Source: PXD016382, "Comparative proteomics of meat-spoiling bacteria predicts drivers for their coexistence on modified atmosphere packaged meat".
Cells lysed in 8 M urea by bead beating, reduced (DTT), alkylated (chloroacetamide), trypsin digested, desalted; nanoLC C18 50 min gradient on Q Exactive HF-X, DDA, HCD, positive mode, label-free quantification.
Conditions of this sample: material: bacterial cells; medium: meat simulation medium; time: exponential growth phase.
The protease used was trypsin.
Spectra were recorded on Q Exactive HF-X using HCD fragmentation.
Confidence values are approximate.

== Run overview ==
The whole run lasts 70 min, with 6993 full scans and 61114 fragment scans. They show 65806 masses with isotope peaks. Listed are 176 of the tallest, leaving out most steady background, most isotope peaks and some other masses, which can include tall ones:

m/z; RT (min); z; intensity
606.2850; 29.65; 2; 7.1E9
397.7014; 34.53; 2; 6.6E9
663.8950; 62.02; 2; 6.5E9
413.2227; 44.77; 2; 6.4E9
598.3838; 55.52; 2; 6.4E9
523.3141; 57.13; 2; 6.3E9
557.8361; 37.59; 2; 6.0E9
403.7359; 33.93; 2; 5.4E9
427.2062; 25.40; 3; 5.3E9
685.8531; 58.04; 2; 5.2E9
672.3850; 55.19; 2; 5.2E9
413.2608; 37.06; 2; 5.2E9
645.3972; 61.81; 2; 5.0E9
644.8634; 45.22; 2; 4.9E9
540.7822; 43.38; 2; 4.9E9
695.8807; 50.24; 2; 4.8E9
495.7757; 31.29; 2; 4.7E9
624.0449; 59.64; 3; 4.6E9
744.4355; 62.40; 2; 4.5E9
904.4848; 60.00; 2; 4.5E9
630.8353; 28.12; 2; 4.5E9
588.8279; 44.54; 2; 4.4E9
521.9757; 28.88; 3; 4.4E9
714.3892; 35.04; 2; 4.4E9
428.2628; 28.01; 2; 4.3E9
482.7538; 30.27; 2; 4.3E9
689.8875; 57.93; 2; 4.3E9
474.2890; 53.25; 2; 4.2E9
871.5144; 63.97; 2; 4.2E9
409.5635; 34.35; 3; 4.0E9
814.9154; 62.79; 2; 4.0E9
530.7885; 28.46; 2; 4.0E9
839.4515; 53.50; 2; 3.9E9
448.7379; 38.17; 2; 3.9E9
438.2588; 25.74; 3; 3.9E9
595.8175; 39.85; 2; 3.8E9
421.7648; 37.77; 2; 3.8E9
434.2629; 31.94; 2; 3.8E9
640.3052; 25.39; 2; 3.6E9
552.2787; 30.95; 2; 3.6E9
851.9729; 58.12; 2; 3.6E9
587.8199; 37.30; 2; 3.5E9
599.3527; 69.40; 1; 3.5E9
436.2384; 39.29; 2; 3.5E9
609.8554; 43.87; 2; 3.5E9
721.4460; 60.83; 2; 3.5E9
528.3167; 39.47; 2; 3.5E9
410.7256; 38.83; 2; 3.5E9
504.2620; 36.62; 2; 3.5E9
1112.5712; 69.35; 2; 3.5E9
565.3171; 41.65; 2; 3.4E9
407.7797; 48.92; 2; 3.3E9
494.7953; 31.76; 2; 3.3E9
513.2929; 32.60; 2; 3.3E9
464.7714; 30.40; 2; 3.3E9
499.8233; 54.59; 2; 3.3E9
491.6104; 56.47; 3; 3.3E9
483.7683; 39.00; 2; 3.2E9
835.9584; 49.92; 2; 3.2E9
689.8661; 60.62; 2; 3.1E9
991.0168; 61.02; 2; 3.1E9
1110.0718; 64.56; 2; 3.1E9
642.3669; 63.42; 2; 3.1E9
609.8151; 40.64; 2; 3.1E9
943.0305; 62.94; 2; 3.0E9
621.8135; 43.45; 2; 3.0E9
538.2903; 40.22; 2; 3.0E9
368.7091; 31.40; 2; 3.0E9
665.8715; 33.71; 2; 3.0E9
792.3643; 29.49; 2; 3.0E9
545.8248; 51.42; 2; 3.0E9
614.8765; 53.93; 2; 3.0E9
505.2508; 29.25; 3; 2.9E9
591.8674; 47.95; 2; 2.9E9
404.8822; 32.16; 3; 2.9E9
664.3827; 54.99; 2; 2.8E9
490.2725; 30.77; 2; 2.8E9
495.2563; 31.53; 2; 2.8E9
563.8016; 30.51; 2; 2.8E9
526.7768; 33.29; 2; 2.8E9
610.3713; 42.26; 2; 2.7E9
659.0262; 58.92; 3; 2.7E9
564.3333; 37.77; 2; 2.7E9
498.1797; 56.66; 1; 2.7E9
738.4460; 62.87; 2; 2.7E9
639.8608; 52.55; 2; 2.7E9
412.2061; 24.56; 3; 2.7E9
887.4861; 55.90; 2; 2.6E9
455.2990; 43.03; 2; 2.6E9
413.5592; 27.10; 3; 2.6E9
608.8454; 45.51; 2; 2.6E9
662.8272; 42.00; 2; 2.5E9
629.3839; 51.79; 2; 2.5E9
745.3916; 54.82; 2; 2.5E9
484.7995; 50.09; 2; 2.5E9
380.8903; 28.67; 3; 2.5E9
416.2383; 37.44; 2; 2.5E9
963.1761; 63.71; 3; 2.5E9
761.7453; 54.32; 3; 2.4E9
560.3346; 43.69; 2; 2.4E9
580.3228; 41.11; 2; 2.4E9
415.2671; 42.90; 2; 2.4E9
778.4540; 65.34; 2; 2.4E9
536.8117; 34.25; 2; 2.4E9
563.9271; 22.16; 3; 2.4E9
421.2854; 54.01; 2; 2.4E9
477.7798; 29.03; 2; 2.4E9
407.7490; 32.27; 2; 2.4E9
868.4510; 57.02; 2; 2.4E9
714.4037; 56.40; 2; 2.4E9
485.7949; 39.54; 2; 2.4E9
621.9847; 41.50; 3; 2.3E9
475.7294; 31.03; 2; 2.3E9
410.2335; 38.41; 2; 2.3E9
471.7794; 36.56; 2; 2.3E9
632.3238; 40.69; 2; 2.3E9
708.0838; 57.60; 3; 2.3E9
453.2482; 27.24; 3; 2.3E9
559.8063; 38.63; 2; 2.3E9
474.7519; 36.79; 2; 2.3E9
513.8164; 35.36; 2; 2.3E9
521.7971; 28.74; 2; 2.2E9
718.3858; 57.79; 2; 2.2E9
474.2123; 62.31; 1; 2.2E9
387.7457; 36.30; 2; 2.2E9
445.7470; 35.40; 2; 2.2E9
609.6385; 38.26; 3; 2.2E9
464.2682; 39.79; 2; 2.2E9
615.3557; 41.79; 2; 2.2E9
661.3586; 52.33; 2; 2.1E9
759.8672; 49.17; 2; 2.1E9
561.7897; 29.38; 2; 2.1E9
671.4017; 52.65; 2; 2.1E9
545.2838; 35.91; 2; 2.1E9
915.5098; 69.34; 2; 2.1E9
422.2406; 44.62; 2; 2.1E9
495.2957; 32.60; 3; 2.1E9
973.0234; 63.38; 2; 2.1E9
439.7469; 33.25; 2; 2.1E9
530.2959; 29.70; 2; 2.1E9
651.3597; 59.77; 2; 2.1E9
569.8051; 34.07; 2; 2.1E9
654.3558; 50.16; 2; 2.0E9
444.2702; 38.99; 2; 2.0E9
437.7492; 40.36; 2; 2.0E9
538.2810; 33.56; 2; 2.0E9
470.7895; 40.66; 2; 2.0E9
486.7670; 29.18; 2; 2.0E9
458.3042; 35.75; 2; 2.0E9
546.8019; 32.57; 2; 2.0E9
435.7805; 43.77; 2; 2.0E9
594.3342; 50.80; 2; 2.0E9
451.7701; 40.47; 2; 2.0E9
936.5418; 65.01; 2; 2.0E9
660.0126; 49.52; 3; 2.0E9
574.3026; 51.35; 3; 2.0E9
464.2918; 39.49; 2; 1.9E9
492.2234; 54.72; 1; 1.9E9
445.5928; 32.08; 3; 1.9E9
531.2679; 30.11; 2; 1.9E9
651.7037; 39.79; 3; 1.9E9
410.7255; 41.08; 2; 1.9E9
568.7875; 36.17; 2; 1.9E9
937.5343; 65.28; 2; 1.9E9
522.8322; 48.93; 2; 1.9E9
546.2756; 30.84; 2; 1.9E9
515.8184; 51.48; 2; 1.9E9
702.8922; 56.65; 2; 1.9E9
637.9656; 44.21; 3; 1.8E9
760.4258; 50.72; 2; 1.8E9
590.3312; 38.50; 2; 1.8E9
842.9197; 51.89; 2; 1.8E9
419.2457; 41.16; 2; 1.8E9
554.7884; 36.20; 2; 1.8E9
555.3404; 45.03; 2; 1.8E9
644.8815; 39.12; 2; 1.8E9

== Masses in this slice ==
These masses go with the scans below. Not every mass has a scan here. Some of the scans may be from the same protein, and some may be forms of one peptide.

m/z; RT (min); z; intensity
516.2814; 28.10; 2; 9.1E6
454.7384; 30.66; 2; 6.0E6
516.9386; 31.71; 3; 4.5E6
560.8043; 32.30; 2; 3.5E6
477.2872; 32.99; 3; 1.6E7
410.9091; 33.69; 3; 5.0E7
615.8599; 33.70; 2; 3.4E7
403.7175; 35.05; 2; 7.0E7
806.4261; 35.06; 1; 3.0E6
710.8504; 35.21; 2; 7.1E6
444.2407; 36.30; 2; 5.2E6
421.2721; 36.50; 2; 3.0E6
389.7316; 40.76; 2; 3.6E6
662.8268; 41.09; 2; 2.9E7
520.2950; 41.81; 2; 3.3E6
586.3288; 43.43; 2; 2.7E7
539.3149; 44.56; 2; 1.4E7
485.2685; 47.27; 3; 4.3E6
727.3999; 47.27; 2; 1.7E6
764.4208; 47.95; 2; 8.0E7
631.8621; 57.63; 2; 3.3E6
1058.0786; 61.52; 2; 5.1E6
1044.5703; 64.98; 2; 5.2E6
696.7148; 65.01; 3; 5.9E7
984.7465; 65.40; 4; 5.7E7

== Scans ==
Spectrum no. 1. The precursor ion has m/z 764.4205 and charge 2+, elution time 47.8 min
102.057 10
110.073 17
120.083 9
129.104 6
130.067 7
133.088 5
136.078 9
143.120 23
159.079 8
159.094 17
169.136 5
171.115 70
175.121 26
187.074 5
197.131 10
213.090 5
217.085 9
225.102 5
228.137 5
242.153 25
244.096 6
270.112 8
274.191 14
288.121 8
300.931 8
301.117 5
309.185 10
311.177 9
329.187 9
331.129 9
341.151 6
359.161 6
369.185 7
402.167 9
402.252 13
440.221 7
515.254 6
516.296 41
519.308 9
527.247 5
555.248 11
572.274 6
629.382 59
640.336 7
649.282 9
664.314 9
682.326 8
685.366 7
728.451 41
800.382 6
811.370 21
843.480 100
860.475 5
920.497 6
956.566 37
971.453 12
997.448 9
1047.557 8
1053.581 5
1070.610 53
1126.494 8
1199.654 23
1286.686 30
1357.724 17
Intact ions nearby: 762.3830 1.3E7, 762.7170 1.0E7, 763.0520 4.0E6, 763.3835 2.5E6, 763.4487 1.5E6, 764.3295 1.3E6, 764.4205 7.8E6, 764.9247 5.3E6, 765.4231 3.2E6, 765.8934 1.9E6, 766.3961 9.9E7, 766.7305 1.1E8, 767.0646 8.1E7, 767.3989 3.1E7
What each peak is:
175.121 y1+
274.191 y2+
402.252 y3+
516.296 y4+
629.382 y5+
728.451 y6+
843.480 y7+
956.566 y8+
1070.610 y9+
1199.654 y10+
1286.686 y11+
1357.724 y12+
171.115 b2+
242.153 b3+
329.187 b4+
572.274 b6+
685.366 b7+
1053.581 y9-NH3+
311.177 b4-H2O+
440.221 b5-H2O+
555.248 b6-NH3+
143.120 a2+
159.079 internal AS
217.085 internal SE
228.137 internal NL
244.096 internal EN
270.112 internal ASE-H2O
288.121 internal ASE
331.129 internal SEN
359.161 internal AASE
402.167 internal ASEN
102.057 imm. E
Possible identities:
#1 VAASENLDVLNQVR | 0.99

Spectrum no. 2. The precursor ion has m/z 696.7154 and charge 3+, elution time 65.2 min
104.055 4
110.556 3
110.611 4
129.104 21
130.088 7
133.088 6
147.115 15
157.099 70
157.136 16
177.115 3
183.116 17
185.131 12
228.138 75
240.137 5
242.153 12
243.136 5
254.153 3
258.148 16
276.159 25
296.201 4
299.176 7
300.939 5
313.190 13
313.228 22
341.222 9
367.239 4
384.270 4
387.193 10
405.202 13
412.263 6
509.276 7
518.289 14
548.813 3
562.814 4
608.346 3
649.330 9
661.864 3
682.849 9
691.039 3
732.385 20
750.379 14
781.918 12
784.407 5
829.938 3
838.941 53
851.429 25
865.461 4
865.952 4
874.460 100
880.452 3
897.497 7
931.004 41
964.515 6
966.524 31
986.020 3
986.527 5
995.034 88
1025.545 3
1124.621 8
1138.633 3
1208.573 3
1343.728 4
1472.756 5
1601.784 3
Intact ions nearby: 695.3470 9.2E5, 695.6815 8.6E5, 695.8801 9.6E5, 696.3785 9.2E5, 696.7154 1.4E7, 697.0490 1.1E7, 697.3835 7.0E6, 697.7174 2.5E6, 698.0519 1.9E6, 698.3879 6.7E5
What each peak is:
147.115 y1+
276.159 y2+
405.202 y3+
518.289 y4+
649.330 y5+
750.379 y6+
851.429 y7+
964.515 y8+
682.849 y11++
732.385 y12++
781.918 y13++
838.941 y14++
874.460 y15++
931.004 y16++
966.524 y17++
995.034 y18++
157.099 b2+
228.138 b3+
341.222 b4+
412.263 b5+
1124.621 b11+
562.814 b11++
130.088 y1-NH3+
258.148 y2-H2O+
387.193 y3-H2O+
829.938 y14-H2O++
865.461 y15-H2O++
865.952 y15-NH3++
986.020 y18-H2O++
986.527 y18-NH3++
509.276 b6-NH3+
608.346 b7-NH3+
129.104 a2+
313.228 a4+
691.039 p-NH3+++
157.136 internal AL-CO
185.131 internal AL
242.153 internal GAL
243.136 internal EI
299.176 internal LAN
313.190 internal NVV
104.055 imm. M
Possible identities:
#1 VGALANVVRDEITTMLEEK | 0.99

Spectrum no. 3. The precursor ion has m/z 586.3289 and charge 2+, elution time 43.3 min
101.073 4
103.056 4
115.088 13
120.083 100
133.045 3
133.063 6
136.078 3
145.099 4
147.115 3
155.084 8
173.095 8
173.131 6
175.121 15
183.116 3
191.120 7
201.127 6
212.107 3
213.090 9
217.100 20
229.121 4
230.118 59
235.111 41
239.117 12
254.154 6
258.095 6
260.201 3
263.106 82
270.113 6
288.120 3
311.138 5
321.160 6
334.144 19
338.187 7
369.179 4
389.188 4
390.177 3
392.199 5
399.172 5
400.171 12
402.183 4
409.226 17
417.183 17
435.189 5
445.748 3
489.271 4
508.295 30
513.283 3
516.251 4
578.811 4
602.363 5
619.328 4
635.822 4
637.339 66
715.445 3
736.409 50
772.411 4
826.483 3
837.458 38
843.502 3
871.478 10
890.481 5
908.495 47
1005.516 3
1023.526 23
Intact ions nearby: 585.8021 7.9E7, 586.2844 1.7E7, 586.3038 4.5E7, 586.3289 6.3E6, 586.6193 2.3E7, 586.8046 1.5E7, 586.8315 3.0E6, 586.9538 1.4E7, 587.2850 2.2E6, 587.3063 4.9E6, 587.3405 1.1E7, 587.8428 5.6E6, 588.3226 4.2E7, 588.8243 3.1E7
What each peak is:
147.115 y1+
260.201 y2+
489.271 y4+
602.363 y5+
715.445 y6+
843.502 y7+
826.483 y7-NH3+
311.138 b3-H2O+
173.095 a2+
101.073 imm. Q
Possible identities:
#1 EAQQLLNDIK | 0.50
Likely co-fragmented peptide: FDATVEVAYR (2+), giving y1+ 175.121, b2+ 263.106, b3+ 334.144, y2+ 338.187, y3+ 409.226, y4+ 508.295, y5+ 637.339, y6+ 736.409, y7+ 837.458, y8+ 908.495, y9+ 1023.526

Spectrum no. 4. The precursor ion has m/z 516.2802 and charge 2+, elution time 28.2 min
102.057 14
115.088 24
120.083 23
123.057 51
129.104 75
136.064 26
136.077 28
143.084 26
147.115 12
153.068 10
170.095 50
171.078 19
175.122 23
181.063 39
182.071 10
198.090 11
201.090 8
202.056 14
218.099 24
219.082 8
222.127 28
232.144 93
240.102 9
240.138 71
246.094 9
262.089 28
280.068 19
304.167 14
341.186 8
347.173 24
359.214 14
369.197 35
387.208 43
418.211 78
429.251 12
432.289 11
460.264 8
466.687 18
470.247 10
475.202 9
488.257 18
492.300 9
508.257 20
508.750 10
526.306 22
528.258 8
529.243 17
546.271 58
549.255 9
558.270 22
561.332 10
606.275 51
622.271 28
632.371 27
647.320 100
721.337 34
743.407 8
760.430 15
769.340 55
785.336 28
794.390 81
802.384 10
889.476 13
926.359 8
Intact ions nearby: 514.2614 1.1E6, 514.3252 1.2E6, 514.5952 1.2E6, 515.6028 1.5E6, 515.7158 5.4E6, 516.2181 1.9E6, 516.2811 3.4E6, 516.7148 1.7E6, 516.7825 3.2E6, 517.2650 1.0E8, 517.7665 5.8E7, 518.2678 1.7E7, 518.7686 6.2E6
What each peak is:
147.115 y1+
432.289 y4+
561.332 y5+
632.371 y6+
760.430 y7+
889.476 y8+
143.084 b2+
129.104 y1-H2O+
743.407 y7-NH3+
115.088 a2+
102.057 imm. E
Possible identities:
#1 AAEQAETALK | 0.90

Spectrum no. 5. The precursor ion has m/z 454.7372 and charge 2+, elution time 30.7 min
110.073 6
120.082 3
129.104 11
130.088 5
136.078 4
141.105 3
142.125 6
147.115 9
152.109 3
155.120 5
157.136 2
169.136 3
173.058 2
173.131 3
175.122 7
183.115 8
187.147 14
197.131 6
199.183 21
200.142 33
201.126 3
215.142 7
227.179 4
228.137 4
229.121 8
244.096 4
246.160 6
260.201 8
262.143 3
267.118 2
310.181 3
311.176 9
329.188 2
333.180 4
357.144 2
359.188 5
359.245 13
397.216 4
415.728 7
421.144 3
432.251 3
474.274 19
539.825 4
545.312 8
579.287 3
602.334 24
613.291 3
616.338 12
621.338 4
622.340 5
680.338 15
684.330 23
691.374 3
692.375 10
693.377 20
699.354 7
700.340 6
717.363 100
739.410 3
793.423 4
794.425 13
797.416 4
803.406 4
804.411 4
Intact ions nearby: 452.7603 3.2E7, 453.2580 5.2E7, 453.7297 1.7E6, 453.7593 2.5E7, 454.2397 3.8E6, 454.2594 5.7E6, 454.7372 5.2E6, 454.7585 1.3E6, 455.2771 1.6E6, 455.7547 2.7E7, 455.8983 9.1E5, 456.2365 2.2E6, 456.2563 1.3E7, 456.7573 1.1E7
What each peak is:
147.115 y1+
260.201 y2+
432.251 y4+
579.287 y5+
680.338 y6+
793.423 y7+
397.216 y7++
228.137 b2+
329.188 b3+
129.104 y1-H2O+
130.088 y1-NH3+
616.338 y6-CH4SO+
311.176 b3-H2O+
200.142 a2+
794.425 y7+ isotope
Possible identities:
#1 NITM(ox)GDLK with an M+1 precursor | 0.90

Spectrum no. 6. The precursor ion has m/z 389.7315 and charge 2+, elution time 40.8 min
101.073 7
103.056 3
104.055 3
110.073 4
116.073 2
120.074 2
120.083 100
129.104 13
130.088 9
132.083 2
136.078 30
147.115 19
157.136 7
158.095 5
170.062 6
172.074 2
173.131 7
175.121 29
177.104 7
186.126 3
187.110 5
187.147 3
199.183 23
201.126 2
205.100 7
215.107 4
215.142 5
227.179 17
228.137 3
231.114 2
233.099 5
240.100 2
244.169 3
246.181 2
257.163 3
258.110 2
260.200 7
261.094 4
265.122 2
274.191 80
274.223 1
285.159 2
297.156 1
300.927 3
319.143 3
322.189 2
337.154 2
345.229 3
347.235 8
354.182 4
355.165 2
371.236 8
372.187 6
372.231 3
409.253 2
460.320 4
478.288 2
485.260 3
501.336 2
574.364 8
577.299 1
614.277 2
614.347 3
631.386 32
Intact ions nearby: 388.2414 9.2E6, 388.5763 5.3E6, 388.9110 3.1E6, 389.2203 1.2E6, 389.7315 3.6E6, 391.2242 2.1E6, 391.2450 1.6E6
What each peak is:
147.115 y1+
260.200 y2+
347.235 y3+
460.320 y4+
574.364 y5+
631.386 y6+
205.100 b2+
319.143 b3+
129.104 y1-H2O+
130.088 y1-NH3+
177.104 a2+
285.159 internal GNL
120.083 imm. F
Possible identities:
#1 FGNLSLK | 0.99

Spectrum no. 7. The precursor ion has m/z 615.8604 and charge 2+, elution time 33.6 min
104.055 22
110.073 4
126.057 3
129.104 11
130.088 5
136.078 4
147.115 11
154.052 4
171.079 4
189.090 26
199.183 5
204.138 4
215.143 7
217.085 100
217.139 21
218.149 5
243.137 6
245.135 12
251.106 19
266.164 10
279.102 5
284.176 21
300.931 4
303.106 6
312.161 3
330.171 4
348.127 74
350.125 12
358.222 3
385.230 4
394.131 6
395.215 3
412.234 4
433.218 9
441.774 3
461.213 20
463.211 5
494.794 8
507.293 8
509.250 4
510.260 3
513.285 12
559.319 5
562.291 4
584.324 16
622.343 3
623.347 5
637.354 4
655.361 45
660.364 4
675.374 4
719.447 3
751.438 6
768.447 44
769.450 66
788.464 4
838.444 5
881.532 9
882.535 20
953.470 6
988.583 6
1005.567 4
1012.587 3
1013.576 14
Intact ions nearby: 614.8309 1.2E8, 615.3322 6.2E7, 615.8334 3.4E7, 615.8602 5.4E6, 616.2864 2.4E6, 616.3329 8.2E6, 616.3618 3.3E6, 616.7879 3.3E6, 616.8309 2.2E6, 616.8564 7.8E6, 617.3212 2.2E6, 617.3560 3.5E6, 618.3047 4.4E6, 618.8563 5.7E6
What each peak is:
147.115 y1+
266.164 y5++
660.364 y6+
788.464 y7+
988.583 y9+
494.794 y9++
559.319 y10++
243.137 b2+
330.171 b3+
1013.576 b9+
507.293 b9++
129.104 y1-H2O+
130.088 y1-NH3+
312.161 b3-H2O+
215.143 a2+
Possible identities:
#1 IESLKEEALAK | 0.90
Likely co-fragmented peptide: SEMIIAATQHK (2+), giving b2+ 217.085, y2+ 284.176, b3+ 348.127, y3+ 412.234, b4+ 461.213, y4+ 513.285, y5+ 584.324, y6+ 655.361, y7+ 768.447, y8+ 881.532

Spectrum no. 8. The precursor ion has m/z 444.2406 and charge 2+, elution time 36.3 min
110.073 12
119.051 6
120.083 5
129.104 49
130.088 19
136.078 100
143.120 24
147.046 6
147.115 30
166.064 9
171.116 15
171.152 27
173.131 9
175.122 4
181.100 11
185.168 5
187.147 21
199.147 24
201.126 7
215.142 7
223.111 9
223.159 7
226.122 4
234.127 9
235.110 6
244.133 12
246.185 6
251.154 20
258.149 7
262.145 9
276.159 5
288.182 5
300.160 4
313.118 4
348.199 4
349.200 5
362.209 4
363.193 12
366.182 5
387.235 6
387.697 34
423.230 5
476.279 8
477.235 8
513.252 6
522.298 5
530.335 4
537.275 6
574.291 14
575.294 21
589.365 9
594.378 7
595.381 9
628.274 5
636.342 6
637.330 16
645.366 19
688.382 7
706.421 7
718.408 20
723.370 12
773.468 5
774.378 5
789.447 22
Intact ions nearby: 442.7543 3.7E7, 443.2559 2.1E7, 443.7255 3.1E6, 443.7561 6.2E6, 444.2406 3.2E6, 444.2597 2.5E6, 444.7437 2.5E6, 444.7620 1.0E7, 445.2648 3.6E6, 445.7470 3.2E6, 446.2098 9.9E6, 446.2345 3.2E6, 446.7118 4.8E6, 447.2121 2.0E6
What each peak is:
147.115 y1+
262.145 y2+
522.298 y4+
637.330 y5+
387.697 y6++
251.154 b2+
366.182 b3+
513.252 b4+
129.104 y1-H2O+
130.088 y1-NH3+
244.133 y2-H2O+
223.159 a2+
110.073 imm. H
120.083 imm. F
Possible identities:
#1 LHDFLDK | 0.99

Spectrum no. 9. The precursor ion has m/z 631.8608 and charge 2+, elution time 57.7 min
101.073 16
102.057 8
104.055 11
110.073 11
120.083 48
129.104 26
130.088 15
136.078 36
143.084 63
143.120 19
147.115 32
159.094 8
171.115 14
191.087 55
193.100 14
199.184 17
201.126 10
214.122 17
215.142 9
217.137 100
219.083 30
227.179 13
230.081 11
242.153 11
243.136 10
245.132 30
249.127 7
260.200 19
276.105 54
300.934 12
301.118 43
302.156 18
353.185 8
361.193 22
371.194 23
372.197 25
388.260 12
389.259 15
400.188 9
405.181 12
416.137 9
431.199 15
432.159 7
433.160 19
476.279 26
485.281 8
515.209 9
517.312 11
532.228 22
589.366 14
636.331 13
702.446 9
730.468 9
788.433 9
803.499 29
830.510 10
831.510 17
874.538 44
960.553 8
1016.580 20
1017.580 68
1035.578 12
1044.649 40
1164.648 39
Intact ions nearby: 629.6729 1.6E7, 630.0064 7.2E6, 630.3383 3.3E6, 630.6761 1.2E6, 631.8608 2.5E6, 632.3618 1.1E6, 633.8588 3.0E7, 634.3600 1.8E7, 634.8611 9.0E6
What each peak is:
147.115 y1+
476.279 y4+
589.366 y5+
702.446 y6+
803.499 y7+
874.538 y8+
1044.649 y10+
219.083 b2+
276.105 b3+
129.104 y1-H2O+
130.088 y1-NH3+
191.087 a2+
242.153 internal GLA
302.156 internal MGL
102.057 imm. E
104.055 imm. M
Possible identities:
#1 SMGLATLISIEK | 0.90

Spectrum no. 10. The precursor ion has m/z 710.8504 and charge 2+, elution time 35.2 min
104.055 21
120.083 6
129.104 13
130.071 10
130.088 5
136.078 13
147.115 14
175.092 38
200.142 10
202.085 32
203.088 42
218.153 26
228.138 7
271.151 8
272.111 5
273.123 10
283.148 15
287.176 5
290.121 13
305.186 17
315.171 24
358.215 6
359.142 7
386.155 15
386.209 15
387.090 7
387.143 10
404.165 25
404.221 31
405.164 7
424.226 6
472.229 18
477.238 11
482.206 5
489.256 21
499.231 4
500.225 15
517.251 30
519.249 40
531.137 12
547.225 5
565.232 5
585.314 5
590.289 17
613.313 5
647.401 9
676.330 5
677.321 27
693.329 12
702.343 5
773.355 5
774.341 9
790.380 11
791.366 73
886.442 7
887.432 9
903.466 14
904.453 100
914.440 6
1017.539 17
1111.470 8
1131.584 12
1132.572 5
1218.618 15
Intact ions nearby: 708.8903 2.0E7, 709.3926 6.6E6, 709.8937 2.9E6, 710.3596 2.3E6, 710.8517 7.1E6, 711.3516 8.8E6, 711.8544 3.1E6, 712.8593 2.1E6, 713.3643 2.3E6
What each peak is:
147.115 y1+
218.153 y2+
404.221 y4+
519.249 y5+
590.289 y6+
677.321 y7+
791.366 y8+
904.453 y9+
1017.539 y10+
1131.584 y11+
1218.618 y12+
203.088 b2+
290.121 b3+
404.165 b4+
517.251 b5+
129.104 y1-H2O+
130.088 y1-NH3+
200.142 y2-H2O+
386.209 y4-H2O+
773.355 y8-H2O+
774.341 y8-NH3+
886.442 y9-H2O+
887.432 y9-NH3+
272.111 b3-H2O+
386.155 b4-H2O+
387.143 b4-NH3+
500.225 b5-NH3+
613.313 b6-NH3+
175.092 a2+
489.256 a5+
702.343 p-NH3++
202.085 internal SN
228.138 internal NI
273.123 internal ASN
315.171 internal SNI
104.055 imm. M
Possible identities:
#1 MASNIINSAN(deam)GEAK | 0.99

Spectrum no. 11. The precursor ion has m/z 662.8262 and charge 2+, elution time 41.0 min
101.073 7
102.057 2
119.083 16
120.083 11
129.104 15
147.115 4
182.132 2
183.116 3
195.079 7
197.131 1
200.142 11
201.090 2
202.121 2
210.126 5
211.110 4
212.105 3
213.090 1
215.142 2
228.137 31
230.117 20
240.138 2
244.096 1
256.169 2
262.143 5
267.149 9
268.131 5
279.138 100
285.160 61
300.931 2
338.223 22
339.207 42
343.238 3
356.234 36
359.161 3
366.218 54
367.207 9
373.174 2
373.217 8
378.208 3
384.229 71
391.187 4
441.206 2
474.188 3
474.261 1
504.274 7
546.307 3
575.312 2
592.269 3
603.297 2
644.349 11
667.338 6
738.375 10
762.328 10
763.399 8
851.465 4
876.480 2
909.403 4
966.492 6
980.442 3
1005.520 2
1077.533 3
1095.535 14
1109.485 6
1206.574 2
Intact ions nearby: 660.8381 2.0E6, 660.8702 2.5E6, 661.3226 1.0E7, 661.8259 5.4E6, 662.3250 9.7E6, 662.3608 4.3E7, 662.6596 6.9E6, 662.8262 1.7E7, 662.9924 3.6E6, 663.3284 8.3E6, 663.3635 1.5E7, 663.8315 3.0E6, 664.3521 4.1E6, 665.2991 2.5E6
What each peak is:
147.115 y1+
262.143 y2+
391.187 y3+
504.274 y4+
667.338 y5+
738.375 y6+
851.465 y7+
966.492 y8+
1095.535 y9+
230.117 b2+
359.161 b3+
474.188 b4+
129.104 y1-H2O+
373.174 y3-H2O+
1077.533 y9-H2O+
1206.574 y10-NH3+
603.297 y10-H2O++
212.105 b2-H2O+
213.090 b2-NH3+
202.121 a2+
101.073 imm. Q
102.057 imm. E
Possible identities:
#1 TQEDIAYLEDK | 0.90
Likely co-fragmented peptide: RNMTGSDFAEITSTTPEK (3+), giving y4+ 474.261, y5+ 575.312, b7+ 762.328, y7+ 763.399, y8+ 876.480, b8+ 909.403, b9+ 980.442, y9+ 1005.520, b10+ 1109.485

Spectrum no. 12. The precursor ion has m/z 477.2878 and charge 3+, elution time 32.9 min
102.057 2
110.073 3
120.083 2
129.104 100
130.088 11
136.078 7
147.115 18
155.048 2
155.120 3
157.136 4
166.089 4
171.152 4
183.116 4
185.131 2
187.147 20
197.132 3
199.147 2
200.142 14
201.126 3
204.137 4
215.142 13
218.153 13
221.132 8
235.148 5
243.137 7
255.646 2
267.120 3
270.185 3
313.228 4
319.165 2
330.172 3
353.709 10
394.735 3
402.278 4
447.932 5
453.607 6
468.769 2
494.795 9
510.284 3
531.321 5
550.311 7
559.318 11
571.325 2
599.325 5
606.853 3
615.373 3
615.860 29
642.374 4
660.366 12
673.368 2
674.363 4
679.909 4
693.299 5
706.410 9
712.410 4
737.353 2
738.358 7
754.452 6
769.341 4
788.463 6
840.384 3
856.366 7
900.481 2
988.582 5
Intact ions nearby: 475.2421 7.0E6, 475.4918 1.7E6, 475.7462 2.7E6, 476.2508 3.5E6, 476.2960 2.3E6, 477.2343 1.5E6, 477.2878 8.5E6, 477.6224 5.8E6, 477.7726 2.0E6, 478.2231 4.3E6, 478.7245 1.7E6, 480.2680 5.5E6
Against scan 7, this peptide measures about 199.14 Da heavier. Shared peaks include that scan's y1+, y6+, y7+, y9+, y9++ and y10++. Moved by the same mass, divided by the ion's charge: scan 7's b9++ to 606.853 (b11++ here).
What each peak is:
147.115 y1+
218.153 y2+
402.278 y4+
531.321 y5+
660.366 y6+
788.463 y7+
394.735 y7++
988.582 y9+
494.795 y9++
559.318 y10++
615.860 y11++
679.909 y12++
453.607 y12+++
200.142 b2+
313.228 b3+
550.311 b10++
606.853 b11++
642.374 b12++
129.104 y1-H2O+
130.088 y1-NH3+
201.126 y2-NH3+
183.116 b2-NH3+
330.172 internal IES
102.057 imm. E
Possible identities:
#1 AKIESLKEEALAK | 0.99

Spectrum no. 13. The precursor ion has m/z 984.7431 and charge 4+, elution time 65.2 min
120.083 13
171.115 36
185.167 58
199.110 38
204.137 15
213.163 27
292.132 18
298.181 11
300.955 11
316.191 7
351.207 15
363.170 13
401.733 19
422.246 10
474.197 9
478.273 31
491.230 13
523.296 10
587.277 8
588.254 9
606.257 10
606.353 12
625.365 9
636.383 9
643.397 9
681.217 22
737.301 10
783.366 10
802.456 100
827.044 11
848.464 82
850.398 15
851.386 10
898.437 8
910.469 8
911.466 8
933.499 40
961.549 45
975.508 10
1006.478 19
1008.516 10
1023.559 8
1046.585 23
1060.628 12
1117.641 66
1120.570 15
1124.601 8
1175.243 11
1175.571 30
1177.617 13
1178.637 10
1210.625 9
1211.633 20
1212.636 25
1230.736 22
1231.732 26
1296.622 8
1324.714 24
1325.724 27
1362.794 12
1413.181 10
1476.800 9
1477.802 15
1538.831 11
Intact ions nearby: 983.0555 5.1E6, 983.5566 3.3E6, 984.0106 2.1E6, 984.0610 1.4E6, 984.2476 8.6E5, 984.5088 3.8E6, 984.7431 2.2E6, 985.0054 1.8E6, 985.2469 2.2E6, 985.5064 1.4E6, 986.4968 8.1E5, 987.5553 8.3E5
What each peak is:
478.273 y4+
802.456 y8+
401.733 y8++
933.499 y9+
1046.585 y10+
1177.617 y11+
213.163 b2+
185.167 a2+
120.083 imm. F
Possible identities:
#1 VLPVPM(ox)M(ox)NIINGGSHADNSIDFQEFMIMPVGAPSFK | 0.55
Likely co-fragmented peptide: YGAAQDMLGVIPDLTAFGK (2+), giving y2+ 204.137, b3+ 292.132, y3+ 351.207, b4+ 363.170, y4+ 422.246, b5+ 491.230, y5+ 523.296, b6+ 606.257, y6+ 636.383, b7+ 737.301, y8+ 848.464, y9+ 961.549, b10+ 1006.478, y11+ 1117.641, y14+ 1476.800

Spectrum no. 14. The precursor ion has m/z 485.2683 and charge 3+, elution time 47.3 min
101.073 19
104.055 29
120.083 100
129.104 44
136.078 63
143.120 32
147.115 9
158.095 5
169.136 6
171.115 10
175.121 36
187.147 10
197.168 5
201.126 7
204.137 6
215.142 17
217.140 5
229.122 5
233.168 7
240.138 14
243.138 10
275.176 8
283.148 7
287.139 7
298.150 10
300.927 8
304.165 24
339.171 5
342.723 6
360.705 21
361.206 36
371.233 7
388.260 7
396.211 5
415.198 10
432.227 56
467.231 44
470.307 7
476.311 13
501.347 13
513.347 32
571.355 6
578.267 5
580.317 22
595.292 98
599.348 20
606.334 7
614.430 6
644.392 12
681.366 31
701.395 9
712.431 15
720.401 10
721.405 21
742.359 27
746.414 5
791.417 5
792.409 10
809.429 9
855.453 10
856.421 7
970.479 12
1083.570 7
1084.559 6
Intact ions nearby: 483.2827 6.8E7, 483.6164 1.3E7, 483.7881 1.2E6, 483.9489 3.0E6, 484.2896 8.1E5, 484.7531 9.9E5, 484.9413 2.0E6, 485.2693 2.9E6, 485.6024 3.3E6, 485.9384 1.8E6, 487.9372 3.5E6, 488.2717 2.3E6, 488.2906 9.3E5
What each peak is:
175.121 y1+
304.165 y2+
432.227 y3+
595.292 y4+
298.150 y4++
742.359 y5+
855.453 y6+
970.479 y7+
1083.570 y8+
606.334 y9++
243.138 b2+
371.233 b3+
599.348 b5+
712.431 b6+
158.095 y1-NH3+
287.139 y2-NH3+
415.198 y3-NH3+
578.267 y4-NH3+
215.142 a2+
571.355 a5+
201.126 internal LD-CO
229.122 internal LD
470.307 internal KLDL
101.073 imm. Q
120.083 imm. F
136.078 imm. Y
Possible identities:
#1 IEKLDLFYQER | 0.99
Likely co-fragmented peptide: KTLGLMQTLYER (3+), giving y3+ 467.231, b5+ 513.347, y4+ 580.317, b6+ 644.392, y5+ 681.366, y6+ 809.429

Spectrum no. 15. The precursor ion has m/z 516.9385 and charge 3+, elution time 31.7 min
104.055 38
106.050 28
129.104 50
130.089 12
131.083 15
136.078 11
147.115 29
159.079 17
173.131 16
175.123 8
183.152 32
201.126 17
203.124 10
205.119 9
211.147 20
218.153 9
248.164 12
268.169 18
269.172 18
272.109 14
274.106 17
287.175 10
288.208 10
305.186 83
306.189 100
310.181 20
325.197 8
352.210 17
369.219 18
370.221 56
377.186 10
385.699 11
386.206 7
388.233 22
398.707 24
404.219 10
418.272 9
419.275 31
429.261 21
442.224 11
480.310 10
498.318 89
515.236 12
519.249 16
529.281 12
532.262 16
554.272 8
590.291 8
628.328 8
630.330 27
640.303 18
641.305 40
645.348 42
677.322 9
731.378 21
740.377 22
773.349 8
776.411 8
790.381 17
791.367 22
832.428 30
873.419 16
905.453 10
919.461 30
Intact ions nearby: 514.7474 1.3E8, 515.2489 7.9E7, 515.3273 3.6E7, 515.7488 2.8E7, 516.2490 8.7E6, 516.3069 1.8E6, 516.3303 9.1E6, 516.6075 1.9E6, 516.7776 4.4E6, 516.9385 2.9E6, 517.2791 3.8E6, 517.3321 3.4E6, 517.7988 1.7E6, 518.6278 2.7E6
Against scan 10, the neutral mass is about 128.11 Da heavier. Shared peaks include scan 10's y1+, y2+, y4+, y5+, y6+, y7+ and y8+. Moved by the same mass: scan 10's b4+ to 532.262 (b5+ here), b5+ to 645.348 (b6+ here).
What each peak is:
147.115 y1+
218.153 y2+
404.219 y4+
519.249 y5+
590.291 y6+
677.322 y7+
791.367 y8+
532.262 b5+
645.348 b6+
129.104 y1-H2O+
130.089 y1-NH3+
201.126 y2-NH3+
386.206 y4-H2O+
773.349 y8-H2O+
515.236 b5-NH3+
628.328 b6-NH3+
104.055 imm. M
Possible identities:
#1 KMASNIINSAN(deam)GEAK | 0.90

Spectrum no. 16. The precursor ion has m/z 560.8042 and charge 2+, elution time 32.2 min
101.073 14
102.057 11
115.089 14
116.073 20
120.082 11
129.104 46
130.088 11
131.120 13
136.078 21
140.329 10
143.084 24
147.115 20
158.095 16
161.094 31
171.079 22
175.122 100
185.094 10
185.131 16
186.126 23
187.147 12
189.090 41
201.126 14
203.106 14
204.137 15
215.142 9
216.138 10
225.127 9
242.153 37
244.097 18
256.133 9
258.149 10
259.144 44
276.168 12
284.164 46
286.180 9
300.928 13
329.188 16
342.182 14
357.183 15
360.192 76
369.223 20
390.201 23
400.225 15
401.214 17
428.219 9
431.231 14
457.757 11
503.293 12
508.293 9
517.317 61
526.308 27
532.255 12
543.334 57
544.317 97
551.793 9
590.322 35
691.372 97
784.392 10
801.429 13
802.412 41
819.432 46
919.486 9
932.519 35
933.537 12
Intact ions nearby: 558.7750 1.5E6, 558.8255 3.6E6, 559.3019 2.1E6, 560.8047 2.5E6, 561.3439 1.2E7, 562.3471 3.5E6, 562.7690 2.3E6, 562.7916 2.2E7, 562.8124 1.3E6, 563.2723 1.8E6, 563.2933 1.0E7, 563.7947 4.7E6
What each peak is:
147.115 y1+
390.201 y3+
503.293 y4+
590.322 y5+
691.372 y6+
819.432 y7+
932.519 y8+
189.090 b2+
129.104 y1-H2O+
130.088 y1-NH3+
258.149 y2-H2O+
802.412 y7-NH3+
401.214 y7-H2O++
457.757 y8-H2O++
171.079 b2-H2O+
284.164 b3-H2O+
161.094 a2+
551.793 p-H2O++
357.183 internal LNE
101.073 imm. Q
102.057 imm. E
Possible identities:
#1 STLQTSLNEK | 0.98

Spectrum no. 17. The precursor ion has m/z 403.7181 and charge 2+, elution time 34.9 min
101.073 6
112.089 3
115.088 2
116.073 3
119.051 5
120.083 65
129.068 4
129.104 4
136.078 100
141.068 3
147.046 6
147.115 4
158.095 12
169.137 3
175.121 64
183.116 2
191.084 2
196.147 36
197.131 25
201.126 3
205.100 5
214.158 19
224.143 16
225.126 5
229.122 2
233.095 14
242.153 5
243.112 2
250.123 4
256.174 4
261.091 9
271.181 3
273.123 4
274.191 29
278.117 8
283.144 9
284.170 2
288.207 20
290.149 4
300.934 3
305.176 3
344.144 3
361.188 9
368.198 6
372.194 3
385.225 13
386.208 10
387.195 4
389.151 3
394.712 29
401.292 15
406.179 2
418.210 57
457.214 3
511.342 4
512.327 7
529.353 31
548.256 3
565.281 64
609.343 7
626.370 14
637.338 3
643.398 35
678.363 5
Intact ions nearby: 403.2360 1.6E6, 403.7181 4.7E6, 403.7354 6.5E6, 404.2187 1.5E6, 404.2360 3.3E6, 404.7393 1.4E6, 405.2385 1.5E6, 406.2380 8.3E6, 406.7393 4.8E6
What each peak is:
175.121 y1+
290.149 y2+
361.188 y3+
418.210 y4+
565.281 y5+
283.144 y5++
678.363 y6+
242.153 b2+
158.095 y1-NH3+
273.123 y2-NH3+
548.256 y5-NH3+
224.143 b2-H2O+
225.126 b2-NH3+
372.194 b3-NH3+
101.073 a1+
214.158 a2+
394.712 p-H2O++
129.068 internal GA
205.100 internal FG
112.089 imm. R-NH3
120.083 imm. F
Possible identities:
#1 QLFGADR | 0.99

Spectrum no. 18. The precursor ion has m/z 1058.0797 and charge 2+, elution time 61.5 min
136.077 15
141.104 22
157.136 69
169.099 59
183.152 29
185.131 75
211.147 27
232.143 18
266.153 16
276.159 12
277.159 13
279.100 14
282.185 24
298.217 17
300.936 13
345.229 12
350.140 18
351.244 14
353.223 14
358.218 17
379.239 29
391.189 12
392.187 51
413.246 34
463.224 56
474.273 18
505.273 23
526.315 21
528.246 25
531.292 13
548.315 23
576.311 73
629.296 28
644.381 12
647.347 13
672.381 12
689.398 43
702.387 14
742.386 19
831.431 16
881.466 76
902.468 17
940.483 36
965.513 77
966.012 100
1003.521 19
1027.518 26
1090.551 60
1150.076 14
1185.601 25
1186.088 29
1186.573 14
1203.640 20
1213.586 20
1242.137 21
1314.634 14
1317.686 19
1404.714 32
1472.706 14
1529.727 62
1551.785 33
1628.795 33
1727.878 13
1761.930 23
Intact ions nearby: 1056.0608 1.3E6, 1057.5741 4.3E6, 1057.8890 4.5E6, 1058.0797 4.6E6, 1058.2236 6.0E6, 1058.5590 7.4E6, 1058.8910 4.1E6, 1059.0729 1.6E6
What each peak is:
232.143 y2+
345.229 y3+
474.273 y4+
702.387 y6+
831.431 y7+
902.468 y8+
1003.521 y9+
1090.551 y10+
1203.640 y11+
1317.686 y12+
1404.714 y13+
1551.785 y14+
1761.930 y16+
881.466 y16++
965.513 y18++
185.131 b2+
282.185 b3+
353.223 b4+
157.136 a2+
266.153 internal PAP
358.218 internal PIF
379.239 internal IPAP
672.381 internal PIFSNL
966.012 y18++ isotope
Possible identities:
#1 AIPAPIFSNLSTAELDEIGR with an M+1 precursor | 0.99

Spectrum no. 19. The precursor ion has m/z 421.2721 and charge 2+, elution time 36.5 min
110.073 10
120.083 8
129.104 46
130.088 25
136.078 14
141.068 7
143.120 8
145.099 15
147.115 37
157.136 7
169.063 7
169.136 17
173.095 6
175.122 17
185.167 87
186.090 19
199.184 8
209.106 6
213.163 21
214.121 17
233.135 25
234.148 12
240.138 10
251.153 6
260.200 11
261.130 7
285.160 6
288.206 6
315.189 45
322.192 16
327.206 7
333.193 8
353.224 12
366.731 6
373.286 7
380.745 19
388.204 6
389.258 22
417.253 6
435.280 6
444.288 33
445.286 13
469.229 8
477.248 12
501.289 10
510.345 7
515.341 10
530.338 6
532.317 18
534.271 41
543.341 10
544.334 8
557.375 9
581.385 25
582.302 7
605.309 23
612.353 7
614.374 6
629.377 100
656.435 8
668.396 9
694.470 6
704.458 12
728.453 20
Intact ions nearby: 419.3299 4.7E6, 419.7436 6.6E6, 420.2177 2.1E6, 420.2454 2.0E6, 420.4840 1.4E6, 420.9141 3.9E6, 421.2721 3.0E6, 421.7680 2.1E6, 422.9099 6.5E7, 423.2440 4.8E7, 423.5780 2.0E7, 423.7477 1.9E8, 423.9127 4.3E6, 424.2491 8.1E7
What each peak is:
175.122 y1+
288.206 y2+
515.341 y4+
629.377 y5+
315.189 y5++
728.453 y6+
213.163 b2+
327.206 b3+
612.353 y5-NH3+
185.167 a2+
Possible identities:
#1 IVNNIIR | 0.60

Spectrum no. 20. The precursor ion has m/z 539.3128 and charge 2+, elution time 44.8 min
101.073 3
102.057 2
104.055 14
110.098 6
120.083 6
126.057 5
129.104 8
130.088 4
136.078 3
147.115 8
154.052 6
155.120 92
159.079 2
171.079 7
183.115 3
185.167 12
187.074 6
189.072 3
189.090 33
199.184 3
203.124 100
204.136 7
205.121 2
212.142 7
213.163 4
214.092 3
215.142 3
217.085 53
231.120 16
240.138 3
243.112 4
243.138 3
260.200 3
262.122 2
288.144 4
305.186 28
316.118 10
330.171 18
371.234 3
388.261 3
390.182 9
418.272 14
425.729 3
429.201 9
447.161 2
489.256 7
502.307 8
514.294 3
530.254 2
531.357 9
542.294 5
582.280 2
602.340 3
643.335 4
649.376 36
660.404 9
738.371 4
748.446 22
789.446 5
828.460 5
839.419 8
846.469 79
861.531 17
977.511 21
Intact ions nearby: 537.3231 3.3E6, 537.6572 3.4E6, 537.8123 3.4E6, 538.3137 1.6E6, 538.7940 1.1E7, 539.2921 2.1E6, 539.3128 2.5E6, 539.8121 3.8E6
What each peak is:
147.115 y1+
260.200 y2+
388.261 y3+
502.307 y4+
649.376 y5+
748.446 y6+
861.531 y7+
217.085 b2+
330.171 b3+
129.104 y1-H2O+
130.088 y1-NH3+
371.234 y3-NH3+
189.090 a2+
390.182 internal FNQ
489.256 internal VFNQ
101.073 imm. Q
102.057 imm. E
120.083 imm. F
Possible identities:
#1 SELVFNQIK | 0.90
Likely co-fragmented peptide: VMGEELLTGK (2+), giving y2+ 204.136, b2+ 231.120, b3+ 288.144, y3+ 305.186, y4+ 418.272, y5+ 531.357, y6+ 660.404, y7+ 789.446, y8+ 846.469, y9+ 977.511

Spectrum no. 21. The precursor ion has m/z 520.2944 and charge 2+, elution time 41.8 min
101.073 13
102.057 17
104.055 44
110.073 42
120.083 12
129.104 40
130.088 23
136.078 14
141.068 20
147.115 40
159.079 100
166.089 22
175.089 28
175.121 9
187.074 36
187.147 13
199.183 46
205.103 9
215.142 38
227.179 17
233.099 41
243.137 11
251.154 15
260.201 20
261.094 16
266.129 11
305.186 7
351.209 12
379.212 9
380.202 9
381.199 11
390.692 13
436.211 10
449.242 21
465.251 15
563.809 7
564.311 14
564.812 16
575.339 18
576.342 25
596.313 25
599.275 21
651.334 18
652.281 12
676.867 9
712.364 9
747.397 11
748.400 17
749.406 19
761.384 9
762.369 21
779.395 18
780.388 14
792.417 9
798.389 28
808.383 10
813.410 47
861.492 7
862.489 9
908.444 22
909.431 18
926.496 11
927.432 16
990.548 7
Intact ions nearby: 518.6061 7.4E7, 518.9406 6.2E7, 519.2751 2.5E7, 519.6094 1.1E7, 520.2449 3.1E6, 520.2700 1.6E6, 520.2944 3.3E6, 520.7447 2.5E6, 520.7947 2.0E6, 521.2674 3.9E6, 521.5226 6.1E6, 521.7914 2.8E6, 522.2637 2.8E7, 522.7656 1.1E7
What each peak is:
147.115 y1+
436.211 y4+
599.275 y5+
712.364 y6+
813.410 y7+
926.496 y8+
227.179 b2+
129.104 y1-H2O+
130.088 y1-NH3+
199.183 a2+
136.078 imm. Y
Possible identities:
#1 ILTLYSSDK | 0.99
Likely co-fragmented peptide: MEQWNGFK (2+), giving b2+ 261.094, y3+ 351.209, y4+ 465.251, y5+ 651.334, y6+ 779.395, y7+ 908.444

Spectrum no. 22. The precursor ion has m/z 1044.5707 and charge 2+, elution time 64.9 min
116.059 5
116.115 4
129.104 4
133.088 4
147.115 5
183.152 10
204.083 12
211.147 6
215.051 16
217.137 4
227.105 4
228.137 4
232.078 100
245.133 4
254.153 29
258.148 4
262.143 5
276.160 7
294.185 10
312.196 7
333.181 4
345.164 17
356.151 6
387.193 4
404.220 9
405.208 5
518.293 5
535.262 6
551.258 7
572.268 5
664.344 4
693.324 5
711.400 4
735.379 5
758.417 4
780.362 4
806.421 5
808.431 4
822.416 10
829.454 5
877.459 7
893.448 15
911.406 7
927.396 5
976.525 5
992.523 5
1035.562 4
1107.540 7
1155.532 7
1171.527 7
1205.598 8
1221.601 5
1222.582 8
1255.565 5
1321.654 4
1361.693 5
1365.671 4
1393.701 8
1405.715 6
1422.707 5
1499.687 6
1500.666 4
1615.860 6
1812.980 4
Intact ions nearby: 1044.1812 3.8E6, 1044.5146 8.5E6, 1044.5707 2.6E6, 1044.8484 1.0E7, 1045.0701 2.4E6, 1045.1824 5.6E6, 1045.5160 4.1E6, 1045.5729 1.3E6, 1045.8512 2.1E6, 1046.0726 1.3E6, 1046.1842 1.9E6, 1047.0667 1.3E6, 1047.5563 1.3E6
Same neutral mass as scan 2, at another charge and at about the same time. The peaks in common include scan 2's b3+, y1+ and y2+.
What each peak is:
147.115 y1+
276.160 y2+
228.137 b3+
1812.980 b17+
258.148 y2-H2O+
387.193 y3-H2O+
711.400 b14-H2O++
129.104 a2+
1035.562 p-H2O++
Possible identities:
#1 VGALANVVRDEITTMLEEK | 0.60

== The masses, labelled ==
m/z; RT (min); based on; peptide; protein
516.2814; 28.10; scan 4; AAEQAETALK; ATPase involved in DNA repair (A0AAW8R6K5)
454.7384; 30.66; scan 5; NITM(ox)GDLK with an M+1 precursor; pheS
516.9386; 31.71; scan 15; KMASNIINSAN(deam)GEAK; ATPase involved in DNA repair (A0AAW8R6K5)
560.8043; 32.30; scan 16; STLQTSLNEK; cas9
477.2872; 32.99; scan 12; AKIESLKEEALAK; pheS
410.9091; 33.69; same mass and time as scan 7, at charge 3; IESLKEEALAK; pheS
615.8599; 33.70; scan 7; IESLKEEALAK; pheS
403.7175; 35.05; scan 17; QLFGADR; pheS
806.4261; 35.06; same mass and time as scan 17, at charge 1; QLFGADR; pheS
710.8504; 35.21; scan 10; MASNIINSAN(deam)GEAK; ATPase involved in DNA repair (A0AAW8R6K5)
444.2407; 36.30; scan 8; LHDFLDK; ATPase involved in DNA repair (A0AAW8R6K5)
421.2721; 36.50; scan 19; IVNNIIR (uncertain); cas9, if the peptide is right
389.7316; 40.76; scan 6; FGNLSLK; cas9
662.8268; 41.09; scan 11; TQEDIAYLEDK; ATPase involved in DNA repair (A0AAW8R6K5)
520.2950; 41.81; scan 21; ILTLYSSDK; cas9
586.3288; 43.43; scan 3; EAQQLLNDIK (uncertain); ATPase involved in DNA repair (A0AAW8R6K5), if the peptide is right
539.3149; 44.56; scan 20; SELVFNQIK; ATPase involved in DNA repair (A0AAW8R6K5)
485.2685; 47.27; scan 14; IEKLDLFYQER; ATPase involved in DNA repair (A0AAW8R6K5)
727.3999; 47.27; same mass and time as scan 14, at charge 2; IEKLDLFYQER; ATPase involved in DNA repair (A0AAW8R6K5)
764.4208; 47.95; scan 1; VAASENLDVLNQVR; pheS
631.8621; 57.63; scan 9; SMGLATLISIEK; cas9
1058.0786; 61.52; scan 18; AIPAPIFSNLSTAELDEIGR with an M+1 precursor; cas9
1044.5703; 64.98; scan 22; VGALANVVRDEITTMLEEK (uncertain); pheS, if the peptide is right
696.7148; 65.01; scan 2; VGALANVVRDEITTMLEEK; pheS
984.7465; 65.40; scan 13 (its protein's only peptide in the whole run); VLPVPM(ox)M(ox)NIINGGSHADNSIDFQEFMIMPVGAPSFK (uncertain); eno, if the peptide is right (rests on one peptide)

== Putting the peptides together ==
- Scans 1, 2, 5, 7, 12 and 17: 6 peptides of Phenylalanine--tRNA ligase alpha subunit (pheS, A0AAW8RBE6). These scans cover residues 5-31, 59-77, 224-231 and 240-246 of its 348 residues. Scan 22 may belong here too.
- Scans 4, 8, 10, 11, 14, 15 and 20: 7 peptides of ATPase involved in DNA repair (MX635_02525, A0AAW8R6K5). These scans cover residues 3-9, 38-46, 280-290, 362-376, 382-391 and 484-494 of its 653 residues. Scan 3 may belong here too.
- Scans 6, 9, 16, 18 and 21: 5 peptides of CRISPR-associated endonuclease Cas9 (cas9, A0A7Z8CYP2). These scans cover residues 372-400, 428-434, 936-945 and 1066-1077 of its 1102 residues. Scan 19 may belong here too.